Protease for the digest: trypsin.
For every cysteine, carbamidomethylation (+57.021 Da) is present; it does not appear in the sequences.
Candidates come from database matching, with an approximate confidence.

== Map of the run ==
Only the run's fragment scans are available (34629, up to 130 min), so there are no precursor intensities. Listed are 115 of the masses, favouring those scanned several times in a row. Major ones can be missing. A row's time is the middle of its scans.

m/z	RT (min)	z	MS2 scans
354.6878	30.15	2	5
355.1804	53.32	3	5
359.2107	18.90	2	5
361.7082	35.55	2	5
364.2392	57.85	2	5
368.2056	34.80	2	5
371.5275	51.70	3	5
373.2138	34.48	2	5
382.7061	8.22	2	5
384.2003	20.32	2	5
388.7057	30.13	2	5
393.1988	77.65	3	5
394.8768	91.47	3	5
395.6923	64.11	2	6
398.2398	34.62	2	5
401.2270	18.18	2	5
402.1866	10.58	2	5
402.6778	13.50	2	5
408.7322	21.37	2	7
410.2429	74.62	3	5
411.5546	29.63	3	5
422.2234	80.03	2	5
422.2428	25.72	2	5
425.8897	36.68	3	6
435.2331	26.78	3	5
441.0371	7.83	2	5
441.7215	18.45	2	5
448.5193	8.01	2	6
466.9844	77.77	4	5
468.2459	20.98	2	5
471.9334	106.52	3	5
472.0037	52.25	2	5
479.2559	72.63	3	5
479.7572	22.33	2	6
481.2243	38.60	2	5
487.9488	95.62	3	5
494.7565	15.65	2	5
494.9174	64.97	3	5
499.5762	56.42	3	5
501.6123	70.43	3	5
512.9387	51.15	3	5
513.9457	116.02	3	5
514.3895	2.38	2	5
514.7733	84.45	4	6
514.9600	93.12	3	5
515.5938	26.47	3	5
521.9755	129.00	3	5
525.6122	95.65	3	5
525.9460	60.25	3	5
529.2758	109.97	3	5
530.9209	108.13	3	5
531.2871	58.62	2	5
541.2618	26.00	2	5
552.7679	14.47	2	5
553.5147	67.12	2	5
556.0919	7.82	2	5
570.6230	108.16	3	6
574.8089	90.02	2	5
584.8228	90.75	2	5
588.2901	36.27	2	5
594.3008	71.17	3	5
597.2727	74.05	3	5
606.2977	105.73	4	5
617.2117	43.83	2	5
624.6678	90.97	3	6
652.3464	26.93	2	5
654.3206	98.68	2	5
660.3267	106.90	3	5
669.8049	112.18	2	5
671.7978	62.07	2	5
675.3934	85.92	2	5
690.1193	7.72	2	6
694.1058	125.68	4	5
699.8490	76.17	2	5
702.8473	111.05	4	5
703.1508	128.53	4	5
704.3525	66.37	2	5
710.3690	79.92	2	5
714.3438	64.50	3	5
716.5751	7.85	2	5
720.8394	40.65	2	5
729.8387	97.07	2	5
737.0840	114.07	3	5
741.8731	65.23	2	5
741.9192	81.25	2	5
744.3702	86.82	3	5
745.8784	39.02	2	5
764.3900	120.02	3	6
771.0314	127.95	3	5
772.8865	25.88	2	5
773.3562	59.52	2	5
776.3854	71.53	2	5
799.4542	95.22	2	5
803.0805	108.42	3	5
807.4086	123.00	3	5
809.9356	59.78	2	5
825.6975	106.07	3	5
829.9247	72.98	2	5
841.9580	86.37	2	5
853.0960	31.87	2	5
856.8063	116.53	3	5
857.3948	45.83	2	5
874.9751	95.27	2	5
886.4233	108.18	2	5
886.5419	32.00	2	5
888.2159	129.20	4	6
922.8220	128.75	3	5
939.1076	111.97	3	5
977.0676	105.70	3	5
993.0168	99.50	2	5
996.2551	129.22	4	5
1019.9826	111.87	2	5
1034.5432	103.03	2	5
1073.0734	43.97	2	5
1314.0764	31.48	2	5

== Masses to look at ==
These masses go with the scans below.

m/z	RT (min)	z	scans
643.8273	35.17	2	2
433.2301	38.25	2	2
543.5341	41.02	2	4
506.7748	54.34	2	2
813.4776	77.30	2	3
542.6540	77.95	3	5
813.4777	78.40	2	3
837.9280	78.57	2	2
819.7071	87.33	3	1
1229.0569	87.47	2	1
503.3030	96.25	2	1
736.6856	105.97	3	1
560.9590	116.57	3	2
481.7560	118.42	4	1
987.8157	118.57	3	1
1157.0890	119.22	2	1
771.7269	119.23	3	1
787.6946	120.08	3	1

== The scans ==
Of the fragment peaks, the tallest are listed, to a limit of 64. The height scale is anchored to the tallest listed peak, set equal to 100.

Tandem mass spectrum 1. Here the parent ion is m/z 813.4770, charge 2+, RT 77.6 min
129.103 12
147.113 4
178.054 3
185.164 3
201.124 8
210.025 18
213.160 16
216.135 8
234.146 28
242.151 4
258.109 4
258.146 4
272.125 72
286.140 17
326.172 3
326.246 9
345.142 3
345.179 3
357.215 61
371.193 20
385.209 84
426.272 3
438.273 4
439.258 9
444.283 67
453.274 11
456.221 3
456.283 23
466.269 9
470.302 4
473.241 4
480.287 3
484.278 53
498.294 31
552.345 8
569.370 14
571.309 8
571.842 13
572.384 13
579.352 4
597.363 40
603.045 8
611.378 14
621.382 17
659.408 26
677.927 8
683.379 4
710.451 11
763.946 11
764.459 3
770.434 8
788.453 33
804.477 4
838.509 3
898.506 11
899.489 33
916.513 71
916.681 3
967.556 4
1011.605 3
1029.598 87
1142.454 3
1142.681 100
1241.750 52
Assigned peaks: 147.11 is y1, 234.15 is y2, 444.28 is y4, 572.38 is y5, 659.41 is y6, 788.45 is y7, 916.51 is y8, 1029.60 is y9, 1142.68 is y10, 571.84 is y10++, 1241.75 is y11, 621.38 is y11++, 677.93 is y12++, 763.95 is y14++, 272.13 is b3, 385.21 is b4, 484.28 is b5, 597.36 is b6, 710.45 is b7, 838.51 is b8, 967.56 is b9, 216.14 is y2-H2O, 426.27 is y4-H2O, 898.51 is y8-H2O, 899.49 is y8-NH3, 466.27 is b5-H2O, 579.35 is b6-H2O, 129.10 is a2, 357.22 is a4, 456.28 is a5, 569.37 is a6, 804.48 is precursor-H2O++, 185.16 is internal IV-CO, 201.12 is internal IS, 213.16 is internal IV, 242.15 is internal IQ, 258.11 is internal QE, 286.14 is internal GDI, 326.25 is internal IVL, 345.14 is internal QES, 345.18 is internal ESK, 371.19 is internal IQE, 473.24 is internal QESK
Ranked matches:
1. VGDIVLIQESKPISK | confident, 99%

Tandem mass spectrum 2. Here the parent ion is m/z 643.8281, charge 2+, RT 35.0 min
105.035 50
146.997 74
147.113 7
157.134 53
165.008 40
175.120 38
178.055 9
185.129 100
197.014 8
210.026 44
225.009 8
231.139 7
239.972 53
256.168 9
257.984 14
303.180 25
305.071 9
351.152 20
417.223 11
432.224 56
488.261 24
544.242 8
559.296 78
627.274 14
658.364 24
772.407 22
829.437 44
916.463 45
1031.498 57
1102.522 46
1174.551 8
Assigned peaks: 175.12 is y1, 417.22 is y3, 488.26 is y4, 559.30 is y5, 658.36 is y6, 772.41 is y7, 829.44 is y8, 916.46 is y9, 1031.50 is y10, 1102.52 is y11, 185.13 is b2, 256.17 is b3, 157.13 is a2
Ranked matches:
1. LAADSGNVAAQNR | confident, 99%

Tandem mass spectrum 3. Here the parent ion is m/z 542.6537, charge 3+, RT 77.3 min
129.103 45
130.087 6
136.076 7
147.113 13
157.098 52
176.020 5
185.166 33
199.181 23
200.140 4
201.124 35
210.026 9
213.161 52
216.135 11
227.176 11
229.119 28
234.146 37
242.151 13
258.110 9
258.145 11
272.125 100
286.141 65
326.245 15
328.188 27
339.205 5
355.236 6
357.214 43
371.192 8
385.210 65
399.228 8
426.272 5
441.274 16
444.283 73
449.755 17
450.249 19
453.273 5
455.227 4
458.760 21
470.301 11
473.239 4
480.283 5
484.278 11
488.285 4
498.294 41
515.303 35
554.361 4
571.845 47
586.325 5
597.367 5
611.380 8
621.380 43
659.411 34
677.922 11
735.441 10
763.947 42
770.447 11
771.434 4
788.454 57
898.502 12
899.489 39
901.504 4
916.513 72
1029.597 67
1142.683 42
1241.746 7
Same neutral mass as scan 1, at another charge and at about the same time. The peaks in common include scan 1's y8, y9, y10, y10++, y11, y11++, y12++ and y14++.
Assigned peaks: 147.11 is y1, 234.15 is y2, 444.28 is y4, 659.41 is y6, 788.45 is y7, 916.51 is y8, 458.76 is y8++, 1029.60 is y9, 515.30 is y9++, 1142.68 is y10, 571.85 is y10++, 1241.75 is y11, 621.38 is y11++, 677.92 is y12++, 735.44 is y13++, 763.95 is y14++, 157.10 is b2, 272.13 is b3, 385.21 is b4, 484.28 is b5, 597.37 is b6, 130.09 is y1-NH3, 216.14 is y2-H2O, 426.27 is y4-H2O, 770.45 is y7-H2O, 771.43 is y7-NH3, 898.50 is y8-H2O, 899.49 is y8-NH3, 449.76 is y8-H2O++, 450.25 is y8-NH3++, 129.10 is a2, 357.21 is a4, 185.17 is internal IV-CO, 199.18 is internal LI-CO, 201.12 is internal IS, 213.16 is internal IV, 227.18 is internal LI, 229.12 is internal DI, 242.15 is internal IQ, 258.11 is internal QE, 286.14 is internal GDI, 326.25 is internal IVL, 328.19 is internal DIV, 355.24 is internal LIQ, 371.19 is internal IQE, 441.27 is internal DIVL, 473.24 is internal QESK
Ranked matches:
1. VGDIVLIQESKPISK | confident, 99%

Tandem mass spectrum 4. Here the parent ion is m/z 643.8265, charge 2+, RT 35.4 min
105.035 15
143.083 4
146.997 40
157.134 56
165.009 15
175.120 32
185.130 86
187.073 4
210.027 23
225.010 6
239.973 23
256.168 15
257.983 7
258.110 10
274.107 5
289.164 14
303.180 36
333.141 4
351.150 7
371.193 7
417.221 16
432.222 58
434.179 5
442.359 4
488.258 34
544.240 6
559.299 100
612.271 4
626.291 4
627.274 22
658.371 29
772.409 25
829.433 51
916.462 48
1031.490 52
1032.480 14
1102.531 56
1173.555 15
The same precursor as scan 2 and at about the same time. Recurring here: that scan's y4, y5, y6, y7, y8, y9, y10 and y11.
Assigned peaks: 175.12 is y1, 289.16 is y2, 417.22 is y3, 488.26 is y4, 559.30 is y5, 658.37 is y6, 772.41 is y7, 829.43 is y8, 916.46 is y9, 1031.49 is y10, 1102.53 is y11, 1173.56 is y12, 185.13 is b2, 256.17 is b3, 371.19 is b4, 612.27 is b7-NH3, 157.13 is a2, 143.08 is internal AA, 187.07 is internal AD, 258.11 is internal AAD, 274.11 is internal ADS
Ranked matches:
1. LAADSGNVAAQNR | confident, 99%

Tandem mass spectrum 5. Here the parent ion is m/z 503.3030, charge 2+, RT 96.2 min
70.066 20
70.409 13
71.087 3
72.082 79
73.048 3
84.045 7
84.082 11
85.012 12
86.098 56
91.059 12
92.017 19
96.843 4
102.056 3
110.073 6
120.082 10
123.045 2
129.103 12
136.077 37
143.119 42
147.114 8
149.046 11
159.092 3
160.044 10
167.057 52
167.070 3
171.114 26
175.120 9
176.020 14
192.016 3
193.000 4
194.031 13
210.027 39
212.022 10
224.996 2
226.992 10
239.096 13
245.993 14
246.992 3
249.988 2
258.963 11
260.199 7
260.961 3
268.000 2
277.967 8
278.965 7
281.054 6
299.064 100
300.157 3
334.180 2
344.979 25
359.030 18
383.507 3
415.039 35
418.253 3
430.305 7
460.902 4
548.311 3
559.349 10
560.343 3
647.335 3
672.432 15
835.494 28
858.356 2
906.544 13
Assigned peaks: 147.11 is y1, 260.20 is y2, 430.31 is y4, 559.35 is y5, 672.43 is y6, 835.49 is y7, 418.25 is y7++, 906.54 is y8, 171.11 is b2, 334.18 is b3, 129.10 is y1-H2O, 143.12 is a2, 300.16 is internal LEG, 72.08 is Imm-V, 84.05 is Imm-E-H2O, 84.08 is Imm-K-NH3, 86.10 is Imm-L/I, 102.06 is Imm-E, 136.08 is Imm-Y
Ranked matches:
1. VAYLEGLLK | confident, 99%

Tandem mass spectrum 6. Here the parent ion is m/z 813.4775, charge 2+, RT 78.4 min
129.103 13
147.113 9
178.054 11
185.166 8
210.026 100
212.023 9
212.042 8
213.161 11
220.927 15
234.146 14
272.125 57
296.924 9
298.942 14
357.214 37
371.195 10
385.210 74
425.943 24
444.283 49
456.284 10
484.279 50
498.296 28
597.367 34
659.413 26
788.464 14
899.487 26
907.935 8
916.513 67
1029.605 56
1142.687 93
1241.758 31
Same precursor as scan 1. The peaks in common include that scan's y2, y4, y6, y7, y8, y9, y10 and y11.
Assigned peaks: 147.11 is y1, 234.15 is y2, 444.28 is y4, 659.41 is y6, 788.46 is y7, 916.51 is y8, 1029.61 is y9, 1142.69 is y10, 1241.76 is y11, 272.13 is b3, 385.21 is b4, 484.28 is b5, 597.37 is b6, 899.49 is y8-NH3, 129.10 is a2, 357.21 is a4, 456.28 is a5, 185.17 is internal IV-CO, 213.16 is internal IV, 371.20 is internal IQE
Ranked matches:
1. VGDIVLIQESKPISK | confident, 99%

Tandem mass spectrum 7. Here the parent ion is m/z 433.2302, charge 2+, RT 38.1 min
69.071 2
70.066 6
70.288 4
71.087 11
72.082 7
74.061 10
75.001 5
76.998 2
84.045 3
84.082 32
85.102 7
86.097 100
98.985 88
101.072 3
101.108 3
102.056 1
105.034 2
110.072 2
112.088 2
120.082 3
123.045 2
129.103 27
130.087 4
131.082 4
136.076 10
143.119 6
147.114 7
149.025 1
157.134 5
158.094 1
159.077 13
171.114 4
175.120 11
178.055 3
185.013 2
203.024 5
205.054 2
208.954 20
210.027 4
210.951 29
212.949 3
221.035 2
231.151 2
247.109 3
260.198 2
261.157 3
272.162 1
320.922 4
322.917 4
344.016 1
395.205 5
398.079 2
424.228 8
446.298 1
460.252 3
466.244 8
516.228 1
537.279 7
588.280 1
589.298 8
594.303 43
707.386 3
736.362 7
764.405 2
Assigned peaks: 175.12 is y1, 395.21 is y3, 466.24 is y4, 537.28 is y5, 594.30 is y6, 707.39 is y7, 764.41 is y8, 159.08 is b2, 272.16 is b3, 158.09 is y1-NH3, 74.06 is a1, 131.08 is a2, 424.23 is precursor-H2O++, 86.10 is Imm-L/I, 112.09 is Imm-R-NH3, 136.08 is Imm-Y
Ranked matches:
1. TGIGAAYGR | confident, 99%

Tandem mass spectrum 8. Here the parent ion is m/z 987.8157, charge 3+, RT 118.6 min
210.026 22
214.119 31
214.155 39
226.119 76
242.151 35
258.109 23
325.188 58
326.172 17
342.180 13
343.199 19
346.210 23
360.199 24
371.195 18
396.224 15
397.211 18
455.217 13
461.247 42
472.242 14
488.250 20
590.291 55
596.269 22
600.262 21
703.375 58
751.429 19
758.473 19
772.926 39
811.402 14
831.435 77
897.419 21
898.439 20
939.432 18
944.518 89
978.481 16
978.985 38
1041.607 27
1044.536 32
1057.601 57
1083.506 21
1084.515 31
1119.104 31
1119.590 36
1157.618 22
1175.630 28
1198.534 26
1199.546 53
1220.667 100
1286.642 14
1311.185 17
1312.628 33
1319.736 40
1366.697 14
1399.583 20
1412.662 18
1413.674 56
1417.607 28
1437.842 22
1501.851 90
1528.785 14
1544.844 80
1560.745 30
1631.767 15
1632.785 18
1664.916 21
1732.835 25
Assigned peaks: 360.20 is y3, 461.25 is y4, 590.29 is y5, 703.38 is y6, 831.44 is y7, 944.52 is y8, 1057.60 is y9, 1220.67 is y10, 1319.74 is y11, 1544.84 is y13, 772.93 is y13++, 258.11 is b2, 371.20 is b3, 472.24 is b4, 1417.61 is b12, 455.22 is b4-NH3, 1399.58 is b12-H2O, 343.20 is a3, 325.19 is internal PQV, 488.25 is internal PQVY
Ranked matches:
1. QEITYMSYESGQPQVYLLQIETGQR | confident, 99%

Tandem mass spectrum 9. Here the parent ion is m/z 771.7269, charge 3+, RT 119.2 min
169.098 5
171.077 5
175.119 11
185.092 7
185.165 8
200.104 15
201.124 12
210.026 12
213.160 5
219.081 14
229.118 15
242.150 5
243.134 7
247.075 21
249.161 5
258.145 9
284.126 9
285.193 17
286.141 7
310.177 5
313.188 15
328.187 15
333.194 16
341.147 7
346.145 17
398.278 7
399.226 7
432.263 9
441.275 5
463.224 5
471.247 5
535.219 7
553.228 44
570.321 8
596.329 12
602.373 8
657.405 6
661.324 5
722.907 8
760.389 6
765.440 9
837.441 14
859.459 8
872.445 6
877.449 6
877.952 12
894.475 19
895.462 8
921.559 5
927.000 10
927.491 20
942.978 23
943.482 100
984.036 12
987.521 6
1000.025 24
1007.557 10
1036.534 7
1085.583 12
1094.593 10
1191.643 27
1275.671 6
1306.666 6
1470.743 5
Assigned peaks: 333.19 is y2, 432.26 is y3, 602.37 is y5, 765.44 is y6, 894.48 is y7, 1007.56 is y8, 1094.59 is y9, 1191.64 is y10, 596.33 is y10++, 1306.67 is y11, 872.45 is y16++, 229.12 is b2, 328.19 is b3, 441.28 is b4, 570.32 is b5, 877.45 is y7-NH3, 310.18 is b3-H2O, 201.12 is a2, 284.13 is internal PAD, 341.15 is internal DGPA, 463.22 is internal EYAV, 553.23 is internal PDGPAD, 661.32 is internal PSIEYA
Ranked matches:
1. EVVLEPDGPADPSIEYAVVWK | confident, 99%

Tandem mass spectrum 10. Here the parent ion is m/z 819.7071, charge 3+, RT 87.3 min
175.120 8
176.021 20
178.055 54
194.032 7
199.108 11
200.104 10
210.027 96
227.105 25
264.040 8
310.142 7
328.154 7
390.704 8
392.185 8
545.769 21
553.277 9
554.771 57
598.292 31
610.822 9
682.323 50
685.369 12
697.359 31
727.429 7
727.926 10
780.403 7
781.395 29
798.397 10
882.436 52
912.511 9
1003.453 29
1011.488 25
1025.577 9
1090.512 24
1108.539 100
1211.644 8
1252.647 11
Assigned peaks: 175.12 is y1, 553.28 is y4, 682.32 is y5, 781.40 is y6, 882.44 is y7, 1011.49 is y8, 1108.54 is y9, 554.77 is y9++, 598.29 is b6, 697.36 is b7, 798.40 is b8, 1090.51 is b10, 545.77 is y9-H2O++, 780.40 is b8-H2O, 199.11 is internal PE-CO, 227.11 is internal PE, 310.14 is internal PET-H2O, 328.15 is internal PET
Ranked matches:
1. PLSDGQVTYEDGSPETVEQYSR | confident, 99%

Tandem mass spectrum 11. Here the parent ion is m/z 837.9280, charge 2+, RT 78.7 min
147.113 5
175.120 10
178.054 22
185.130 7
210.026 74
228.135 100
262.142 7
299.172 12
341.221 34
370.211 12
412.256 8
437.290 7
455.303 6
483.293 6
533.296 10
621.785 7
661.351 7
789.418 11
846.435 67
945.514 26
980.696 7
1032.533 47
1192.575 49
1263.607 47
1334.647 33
Assigned peaks: 147.11 is y1, 262.14 is y2, 533.30 is y5, 661.35 is y6, 789.42 is y8, 846.44 is y9, 945.51 is y10, 1032.53 is y11, 1192.58 is y12, 1263.61 is y13, 1334.65 is y14, 228.14 is b2, 341.22 is b3, 412.26 is b4, 483.29 is b5, 455.30 is a5, 185.13 is internal IA, 299.17 is internal NIA, 370.21 is internal NIAA
Ranked matches:
1. LNIAACSVGGAQSALDK | confident, 99%

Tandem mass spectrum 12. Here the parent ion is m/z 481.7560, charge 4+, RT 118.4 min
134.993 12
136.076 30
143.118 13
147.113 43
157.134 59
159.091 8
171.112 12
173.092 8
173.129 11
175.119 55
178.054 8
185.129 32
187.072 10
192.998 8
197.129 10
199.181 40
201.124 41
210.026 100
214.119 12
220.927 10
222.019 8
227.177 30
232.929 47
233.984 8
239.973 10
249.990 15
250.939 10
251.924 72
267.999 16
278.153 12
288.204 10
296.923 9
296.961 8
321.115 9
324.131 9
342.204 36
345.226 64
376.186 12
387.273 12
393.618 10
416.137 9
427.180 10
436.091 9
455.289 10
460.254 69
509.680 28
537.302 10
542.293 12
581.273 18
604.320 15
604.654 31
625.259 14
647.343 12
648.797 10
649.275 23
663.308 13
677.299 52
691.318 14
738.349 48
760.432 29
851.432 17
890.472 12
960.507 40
Assigned peaks: 147.11 is y1, 647.34 is y5, 760.43 is y6, 960.51 is y8, 537.30 is y9++, 542.29 is y14+++, 604.32 is y16+++, 171.11 is b2, 738.35 is b7, 851.43 is b8, 143.12 is a2, 604.65 is y16+++ isotope
Ranked matches:
1. LGEHTAEILAELEKNEK | probable, 95%

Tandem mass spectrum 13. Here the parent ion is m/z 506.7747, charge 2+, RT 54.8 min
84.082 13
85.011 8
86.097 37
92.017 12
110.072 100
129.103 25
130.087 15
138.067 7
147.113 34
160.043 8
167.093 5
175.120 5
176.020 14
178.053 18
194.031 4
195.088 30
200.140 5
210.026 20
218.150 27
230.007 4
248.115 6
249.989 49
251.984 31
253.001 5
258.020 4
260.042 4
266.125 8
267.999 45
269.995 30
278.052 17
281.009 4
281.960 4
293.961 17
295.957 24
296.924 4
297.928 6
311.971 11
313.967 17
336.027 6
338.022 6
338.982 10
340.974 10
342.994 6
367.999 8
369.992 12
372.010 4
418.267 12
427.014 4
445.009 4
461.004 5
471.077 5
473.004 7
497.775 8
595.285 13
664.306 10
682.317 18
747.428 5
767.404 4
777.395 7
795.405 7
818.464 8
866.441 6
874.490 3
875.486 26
Assigned peaks: 147.11 is y1, 218.15 is y2, 418.27 is y4, 747.43 is y7, 818.46 is y8, 875.49 is y9, 195.09 is b2, 266.13 is b3, 595.29 is b6, 682.32 is b7, 795.41 is b8, 866.44 is b9, 129.10 is y1-H2O, 130.09 is y1-NH3, 200.14 is y2-H2O, 248.12 is b3-H2O, 664.31 is b7-H2O, 777.40 is b8-H2O, 167.09 is a2, 767.40 is a8, 497.78 is precursor-H2O++, 84.08 is Imm-K-NH3, 86.10 is Imm-L/I, 110.07 is Imm-H
Ranked matches:
1. HGATLDSLAK | probable, 95%

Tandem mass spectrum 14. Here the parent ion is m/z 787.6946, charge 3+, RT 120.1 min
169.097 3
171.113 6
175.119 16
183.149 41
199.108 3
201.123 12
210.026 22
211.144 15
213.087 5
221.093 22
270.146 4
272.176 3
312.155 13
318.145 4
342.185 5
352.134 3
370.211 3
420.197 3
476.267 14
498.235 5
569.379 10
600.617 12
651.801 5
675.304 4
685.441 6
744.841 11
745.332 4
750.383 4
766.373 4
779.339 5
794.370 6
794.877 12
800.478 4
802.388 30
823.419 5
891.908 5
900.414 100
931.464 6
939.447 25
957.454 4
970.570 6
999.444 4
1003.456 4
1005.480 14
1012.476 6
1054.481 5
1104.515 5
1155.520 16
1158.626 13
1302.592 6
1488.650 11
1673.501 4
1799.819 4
Assigned peaks: 175.12 is y1, 476.27 is y4, 802.39 is y7, 939.45 is y8, 1054.48 is y9, 1155.52 is y10, 1302.59 is y11, 651.80 is y11++, 744.84 is y12++, 794.37 is y13++, 1799.82 is y15, 900.41 is y15++, 1005.48 is y17++, 221.09 is b2, 352.13 is b3, 891.91 is y15-NH3++, 171.11 is internal VA, 183.15 is internal PI-CO, 211.14 is internal PI, 213.09 is internal PD, 312.16 is internal PDV, 342.19 is internal MPI, 498.24 is internal PDVW, 794.88 is y13++ isotope
Ranked matches:
1. YGMPIPDVWFTDHPNDVAMR | confident, 99%

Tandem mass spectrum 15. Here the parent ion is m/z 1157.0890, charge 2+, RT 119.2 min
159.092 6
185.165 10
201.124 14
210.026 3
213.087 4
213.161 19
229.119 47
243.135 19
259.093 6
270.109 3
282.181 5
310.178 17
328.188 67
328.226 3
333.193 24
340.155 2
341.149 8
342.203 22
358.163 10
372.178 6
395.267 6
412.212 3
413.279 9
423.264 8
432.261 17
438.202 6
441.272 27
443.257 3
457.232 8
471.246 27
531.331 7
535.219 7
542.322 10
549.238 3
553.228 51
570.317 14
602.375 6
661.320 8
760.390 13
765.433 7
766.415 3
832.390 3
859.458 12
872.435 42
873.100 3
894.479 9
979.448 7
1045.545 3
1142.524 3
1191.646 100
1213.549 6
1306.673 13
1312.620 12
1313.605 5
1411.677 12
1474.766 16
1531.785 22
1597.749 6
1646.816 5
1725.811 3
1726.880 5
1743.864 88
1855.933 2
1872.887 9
Same neutral mass as scan 9, in a different charge state and at about the same time. The peaks in common include scan 9's b5, y2, y3, y6, y7, y10, y11 and y16++.
Assigned peaks: 333.19 is y2, 432.26 is y3, 531.33 is y4, 765.43 is y6, 894.48 is y7, 1191.65 is y10, 1306.67 is y11, 1474.77 is y13, 1531.79 is y14, 1646.82 is y15, 1743.86 is y16, 872.44 is y16++, 229.12 is b2, 328.19 is b3, 441.27 is b4, 570.32 is b5, 310.18 is b3-H2O, 423.26 is b4-H2O, 201.12 is a2, 413.28 is a4, 542.32 is a5, 185.17 is internal VL-CO, 213.09 is internal PD, 213.16 is internal VL, 243.14 is internal LE, 270.11 is internal PDG, 341.15 is internal DGPA, 342.20 is internal VLE, 438.20 is internal PDGPA, 553.23 is internal PDGPAD, 661.32 is internal PSIEYA, 159.09 is Imm-W
Ranked matches:
1. EVVLEPDGPADPSIEYAVVWK | confident, 99%

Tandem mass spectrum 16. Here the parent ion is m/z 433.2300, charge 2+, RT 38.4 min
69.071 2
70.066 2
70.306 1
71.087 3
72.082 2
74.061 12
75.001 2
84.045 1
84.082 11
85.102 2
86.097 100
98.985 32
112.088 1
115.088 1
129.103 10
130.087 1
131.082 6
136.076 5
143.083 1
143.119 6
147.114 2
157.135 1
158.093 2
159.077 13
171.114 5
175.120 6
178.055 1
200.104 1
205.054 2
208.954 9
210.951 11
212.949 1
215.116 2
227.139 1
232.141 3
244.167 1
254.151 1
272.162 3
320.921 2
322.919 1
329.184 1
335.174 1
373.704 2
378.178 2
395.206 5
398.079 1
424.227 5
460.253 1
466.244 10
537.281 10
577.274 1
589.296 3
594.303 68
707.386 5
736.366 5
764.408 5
The same precursor as scan 7 and at about the same time. Shared peaks include scan 7's b3, y1, y3, y4, y5, y6, y7 and y8.
Assigned peaks: 175.12 is y1, 232.14 is y2, 395.21 is y3, 466.24 is y4, 537.28 is y5, 594.30 is y6, 707.39 is y7, 764.41 is y8, 159.08 is b2, 272.16 is b3, 329.18 is b4, 158.09 is y1-NH3, 215.12 is y2-NH3, 378.18 is y3-NH3, 577.27 is y6-NH3, 254.15 is b3-H2O, 74.06 is a1, 131.08 is a2, 244.17 is a3, 424.23 is precursor-H2O++, 115.09 is internal AA-CO, 143.08 is internal AA, 143.12 is internal GI-CO, 171.11 is internal GI, 200.10 is internal GAA, 86.10 is Imm-L/I, 112.09 is Imm-R-NH3, 136.08 is Imm-Y
Ranked matches:
1. TGIGAAYGR | confident, 99%

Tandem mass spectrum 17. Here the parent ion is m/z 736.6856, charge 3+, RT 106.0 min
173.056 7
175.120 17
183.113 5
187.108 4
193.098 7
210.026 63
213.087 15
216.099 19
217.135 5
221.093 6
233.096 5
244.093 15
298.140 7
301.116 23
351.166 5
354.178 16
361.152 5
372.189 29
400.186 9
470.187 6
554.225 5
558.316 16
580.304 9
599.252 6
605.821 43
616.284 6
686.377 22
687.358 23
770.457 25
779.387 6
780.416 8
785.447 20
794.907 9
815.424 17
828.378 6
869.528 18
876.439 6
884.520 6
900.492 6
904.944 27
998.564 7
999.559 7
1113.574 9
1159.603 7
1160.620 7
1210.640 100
Assigned peaks: 175.12 is y1, 558.32 is y4, 686.38 is y5, 785.45 is y6, 884.52 is y7, 998.56 is y8, 1113.57 is y9, 1210.64 is y10, 605.82 is y10++, 687.36 is y11++, 794.91 is y13++, 876.44 is y14++, 904.94 is y15++, 244.09 is b3, 301.12 is b4, 400.19 is b5, 216.10 is a3, 372.19 is a5, 173.06 is internal N(+0.98)G, 193.10 is internal GY-CO, 213.09 is internal PD, 221.09 is internal GY, 999.56 is y8 isotope
Ranked matches:
1. GAN(+0.98)GVGYTNYPDNVVQHFVR | probable, 95%

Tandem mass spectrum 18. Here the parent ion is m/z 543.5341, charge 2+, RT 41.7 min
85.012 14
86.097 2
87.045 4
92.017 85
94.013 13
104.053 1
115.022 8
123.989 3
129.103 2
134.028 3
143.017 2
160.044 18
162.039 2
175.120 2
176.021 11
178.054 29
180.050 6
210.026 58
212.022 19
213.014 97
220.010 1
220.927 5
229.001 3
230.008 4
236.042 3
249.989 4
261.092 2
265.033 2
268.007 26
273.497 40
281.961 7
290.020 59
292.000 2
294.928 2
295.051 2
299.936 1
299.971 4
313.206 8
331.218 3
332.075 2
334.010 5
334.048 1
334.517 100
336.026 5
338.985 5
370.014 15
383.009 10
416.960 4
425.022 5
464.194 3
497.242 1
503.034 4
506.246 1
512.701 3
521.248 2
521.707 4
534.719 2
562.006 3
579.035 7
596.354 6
Assigned peaks: -
Ranked matches: no confident match

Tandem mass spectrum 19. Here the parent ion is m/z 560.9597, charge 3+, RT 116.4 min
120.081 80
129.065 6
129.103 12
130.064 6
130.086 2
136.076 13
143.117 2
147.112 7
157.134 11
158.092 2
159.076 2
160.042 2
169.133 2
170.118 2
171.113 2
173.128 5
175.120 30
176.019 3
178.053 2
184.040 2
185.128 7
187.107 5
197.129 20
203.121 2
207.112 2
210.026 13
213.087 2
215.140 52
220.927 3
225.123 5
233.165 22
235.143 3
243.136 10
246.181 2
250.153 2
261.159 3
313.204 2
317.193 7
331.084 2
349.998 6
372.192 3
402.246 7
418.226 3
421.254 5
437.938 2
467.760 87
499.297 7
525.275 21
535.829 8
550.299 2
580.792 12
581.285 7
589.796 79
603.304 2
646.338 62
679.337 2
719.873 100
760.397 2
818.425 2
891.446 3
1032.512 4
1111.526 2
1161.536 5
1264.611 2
Assigned peaks: 175.12 is y1, 421.25 is y3, 550.30 is y4, 679.34 is y5, 418.23 is y6++, 467.76 is y7++, 525.28 is y8++, 589.80 is y9++, 646.34 is y10++, 719.87 is y11++, 243.14 is b2, 158.09 is y1-NH3, 818.43 is y6-NH3, 1032.51 is y8-NH3, 580.79 is y9-H2O++, 581.29 is y9-NH3++, 225.12 is b2-H2O, 372.19 is b3-H2O, 215.14 is a2, 233.17 is internal IF-CO, 261.16 is internal IF, 120.08 is Imm-F
Ranked matches:
1. EIFIEDVREEFVR | confident, 99%

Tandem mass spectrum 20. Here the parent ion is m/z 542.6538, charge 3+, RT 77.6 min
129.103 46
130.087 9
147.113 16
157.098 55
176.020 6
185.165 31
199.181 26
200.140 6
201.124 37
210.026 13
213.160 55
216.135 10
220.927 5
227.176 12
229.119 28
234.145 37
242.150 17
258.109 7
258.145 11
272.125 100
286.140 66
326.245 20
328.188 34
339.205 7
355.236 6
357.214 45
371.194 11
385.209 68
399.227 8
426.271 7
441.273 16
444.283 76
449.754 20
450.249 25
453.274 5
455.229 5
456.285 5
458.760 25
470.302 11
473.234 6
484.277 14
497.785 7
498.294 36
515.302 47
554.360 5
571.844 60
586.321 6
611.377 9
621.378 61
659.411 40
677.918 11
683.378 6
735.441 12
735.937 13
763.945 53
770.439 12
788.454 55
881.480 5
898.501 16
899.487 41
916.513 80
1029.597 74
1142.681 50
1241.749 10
Same neutral mass as scan 1, at another charge and at about the same time. The peaks in common include that scan's y8, y9, y10, y10++, y11, y11++, y12++ and y14++.
Assigned peaks: 147.11 is y1, 234.15 is y2, 444.28 is y4, 659.41 is y6, 788.45 is y7, 916.51 is y8, 458.76 is y8++, 1029.60 is y9, 515.30 is y9++, 1142.68 is y10, 571.84 is y10++, 1241.75 is y11, 621.38 is y11++, 677.92 is y12++, 735.44 is y13++, 763.95 is y14++, 157.10 is b2, 272.13 is b3, 385.21 is b4, 484.28 is b5, 130.09 is y1-NH3, 216.14 is y2-H2O, 426.27 is y4-H2O, 770.44 is y7-H2O, 898.50 is y8-H2O, 899.49 is y8-NH3, 449.75 is y8-H2O++, 450.25 is y8-NH3++, 129.10 is a2, 357.21 is a4, 456.29 is a5, 185.17 is internal IV-CO, 199.18 is internal LI-CO, 201.12 is internal IS, 213.16 is internal IV, 227.18 is internal LI, 229.12 is internal DI, 242.15 is internal IQ, 258.11 is internal QE, 286.14 is internal GDI, 326.25 is internal IVL, 328.19 is internal DIV, 355.24 is internal LIQ, 371.19 is internal IQE, 441.27 is internal DIVL, 473.23 is internal QESK, 735.94 is y13++ isotope
Ranked matches:
1. VGDIVLIQESKPISK | confident, 99%

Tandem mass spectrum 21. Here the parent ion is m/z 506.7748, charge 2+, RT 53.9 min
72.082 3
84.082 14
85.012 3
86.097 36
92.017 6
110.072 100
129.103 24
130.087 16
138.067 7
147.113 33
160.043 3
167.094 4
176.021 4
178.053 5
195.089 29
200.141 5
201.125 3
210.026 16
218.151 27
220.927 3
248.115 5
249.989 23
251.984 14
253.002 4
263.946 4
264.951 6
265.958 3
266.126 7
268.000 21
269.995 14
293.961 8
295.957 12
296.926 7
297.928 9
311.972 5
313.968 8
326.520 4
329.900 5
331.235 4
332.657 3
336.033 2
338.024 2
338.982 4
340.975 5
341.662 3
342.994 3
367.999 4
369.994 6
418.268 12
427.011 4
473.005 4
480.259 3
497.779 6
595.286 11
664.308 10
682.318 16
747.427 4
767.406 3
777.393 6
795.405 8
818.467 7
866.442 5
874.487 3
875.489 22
Same precursor as scan 13. The peaks in common include that scan's b8, b9, y1, y2, y4, y7, y8 and y9.
Assigned peaks: 147.11 is y1, 218.15 is y2, 331.24 is y3, 418.27 is y4, 747.43 is y7, 818.47 is y8, 875.49 is y9, 195.09 is b2, 266.13 is b3, 480.26 is b5, 595.29 is b6, 682.32 is b7, 341.66 is b7++, 795.41 is b8, 866.44 is b9, 129.10 is y1-H2O, 130.09 is y1-NH3, 200.14 is y2-H2O, 201.13 is y2-NH3, 248.12 is b3-H2O, 664.31 is b7-H2O, 332.66 is b7-H2O++, 777.39 is b8-H2O, 167.09 is a2, 767.41 is a8, 84.08 is Imm-K-NH3, 86.10 is Imm-L/I, 110.07 is Imm-H
Ranked matches:
1. HGATLDSLAK | probable, 95%

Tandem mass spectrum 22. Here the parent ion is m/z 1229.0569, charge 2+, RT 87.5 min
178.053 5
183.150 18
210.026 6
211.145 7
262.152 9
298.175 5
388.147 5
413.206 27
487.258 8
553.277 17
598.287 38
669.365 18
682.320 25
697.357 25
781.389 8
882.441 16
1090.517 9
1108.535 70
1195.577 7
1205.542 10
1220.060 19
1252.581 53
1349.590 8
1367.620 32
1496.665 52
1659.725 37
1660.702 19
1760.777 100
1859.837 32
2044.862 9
The same neutral mass as scan 10, at another charge and at about the same time. Shared peaks include that scan's b6, b7, b10, y4, y5, y6, y7 and y9.
Assigned peaks: 262.15 is y2, 553.28 is y4, 682.32 is y5, 781.39 is y6, 882.44 is y7, 1108.54 is y9, 1195.58 is y10, 1252.58 is y11, 1367.62 is y12, 1496.67 is y13, 1659.73 is y14, 1760.78 is y15, 1859.84 is y16, 211.15 is b2, 298.18 is b3, 413.21 is b4, 598.29 is b6, 697.36 is b7, 1090.52 is b10, 1205.54 is b11, 1349.59 is b13, 183.15 is a2, 669.37 is a7, 1220.06 is precursor-H2O++, 388.15 is internal SDGQ
Ranked matches:
1. PLSDGQVTYEDGSPETVEQYSR | confident, 99%

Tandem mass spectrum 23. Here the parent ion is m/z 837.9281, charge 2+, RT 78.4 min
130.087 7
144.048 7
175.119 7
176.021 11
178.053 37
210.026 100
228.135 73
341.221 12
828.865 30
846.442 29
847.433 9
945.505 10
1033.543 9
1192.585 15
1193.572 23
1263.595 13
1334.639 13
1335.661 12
The same precursor as scan 11 and at about the same time. Shared peaks include that scan's b2, b3, y9, y10, y12, y13 and y14.
Assigned peaks: 846.44 is y9, 945.51 is y10, 1192.59 is y12, 1263.60 is y13, 1334.64 is y14, 228.14 is b2, 341.22 is b3, 130.09 is y1-NH3
Ranked matches:
1. LNIAACSVGGAQSALDK | probable, 90%

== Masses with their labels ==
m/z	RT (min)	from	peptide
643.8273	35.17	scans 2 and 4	LAADSGNVAAQNR
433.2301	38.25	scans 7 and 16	TGIGAAYGR
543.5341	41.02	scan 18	not assigned
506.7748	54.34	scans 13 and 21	HGATLDSLAK
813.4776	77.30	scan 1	VGDIVLIQESKPISK
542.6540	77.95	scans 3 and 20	VGDIVLIQESKPISK
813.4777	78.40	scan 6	VGDIVLIQESKPISK
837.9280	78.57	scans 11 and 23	LNIAACSVGGAQSALDK
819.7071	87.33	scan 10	PLSDGQVTYEDGSPETVEQYSR
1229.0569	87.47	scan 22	PLSDGQVTYEDGSPETVEQYSR
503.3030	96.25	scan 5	VAYLEGLLK
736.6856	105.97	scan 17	GAN(+0.98)GVGYTNYPDNVVQHFVR
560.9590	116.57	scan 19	EIFIEDVREEFVR
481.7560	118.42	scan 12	LGEHTAEILAELEKNEK
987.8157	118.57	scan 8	QEITYMSYESGQPQVYLLQIETGQR
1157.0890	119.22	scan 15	EVVLEPDGPADPSIEYAVVWK
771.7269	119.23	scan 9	EVVLEPDGPADPSIEYAVVWK
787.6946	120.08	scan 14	YGMPIPDVWFTDHPNDVAMR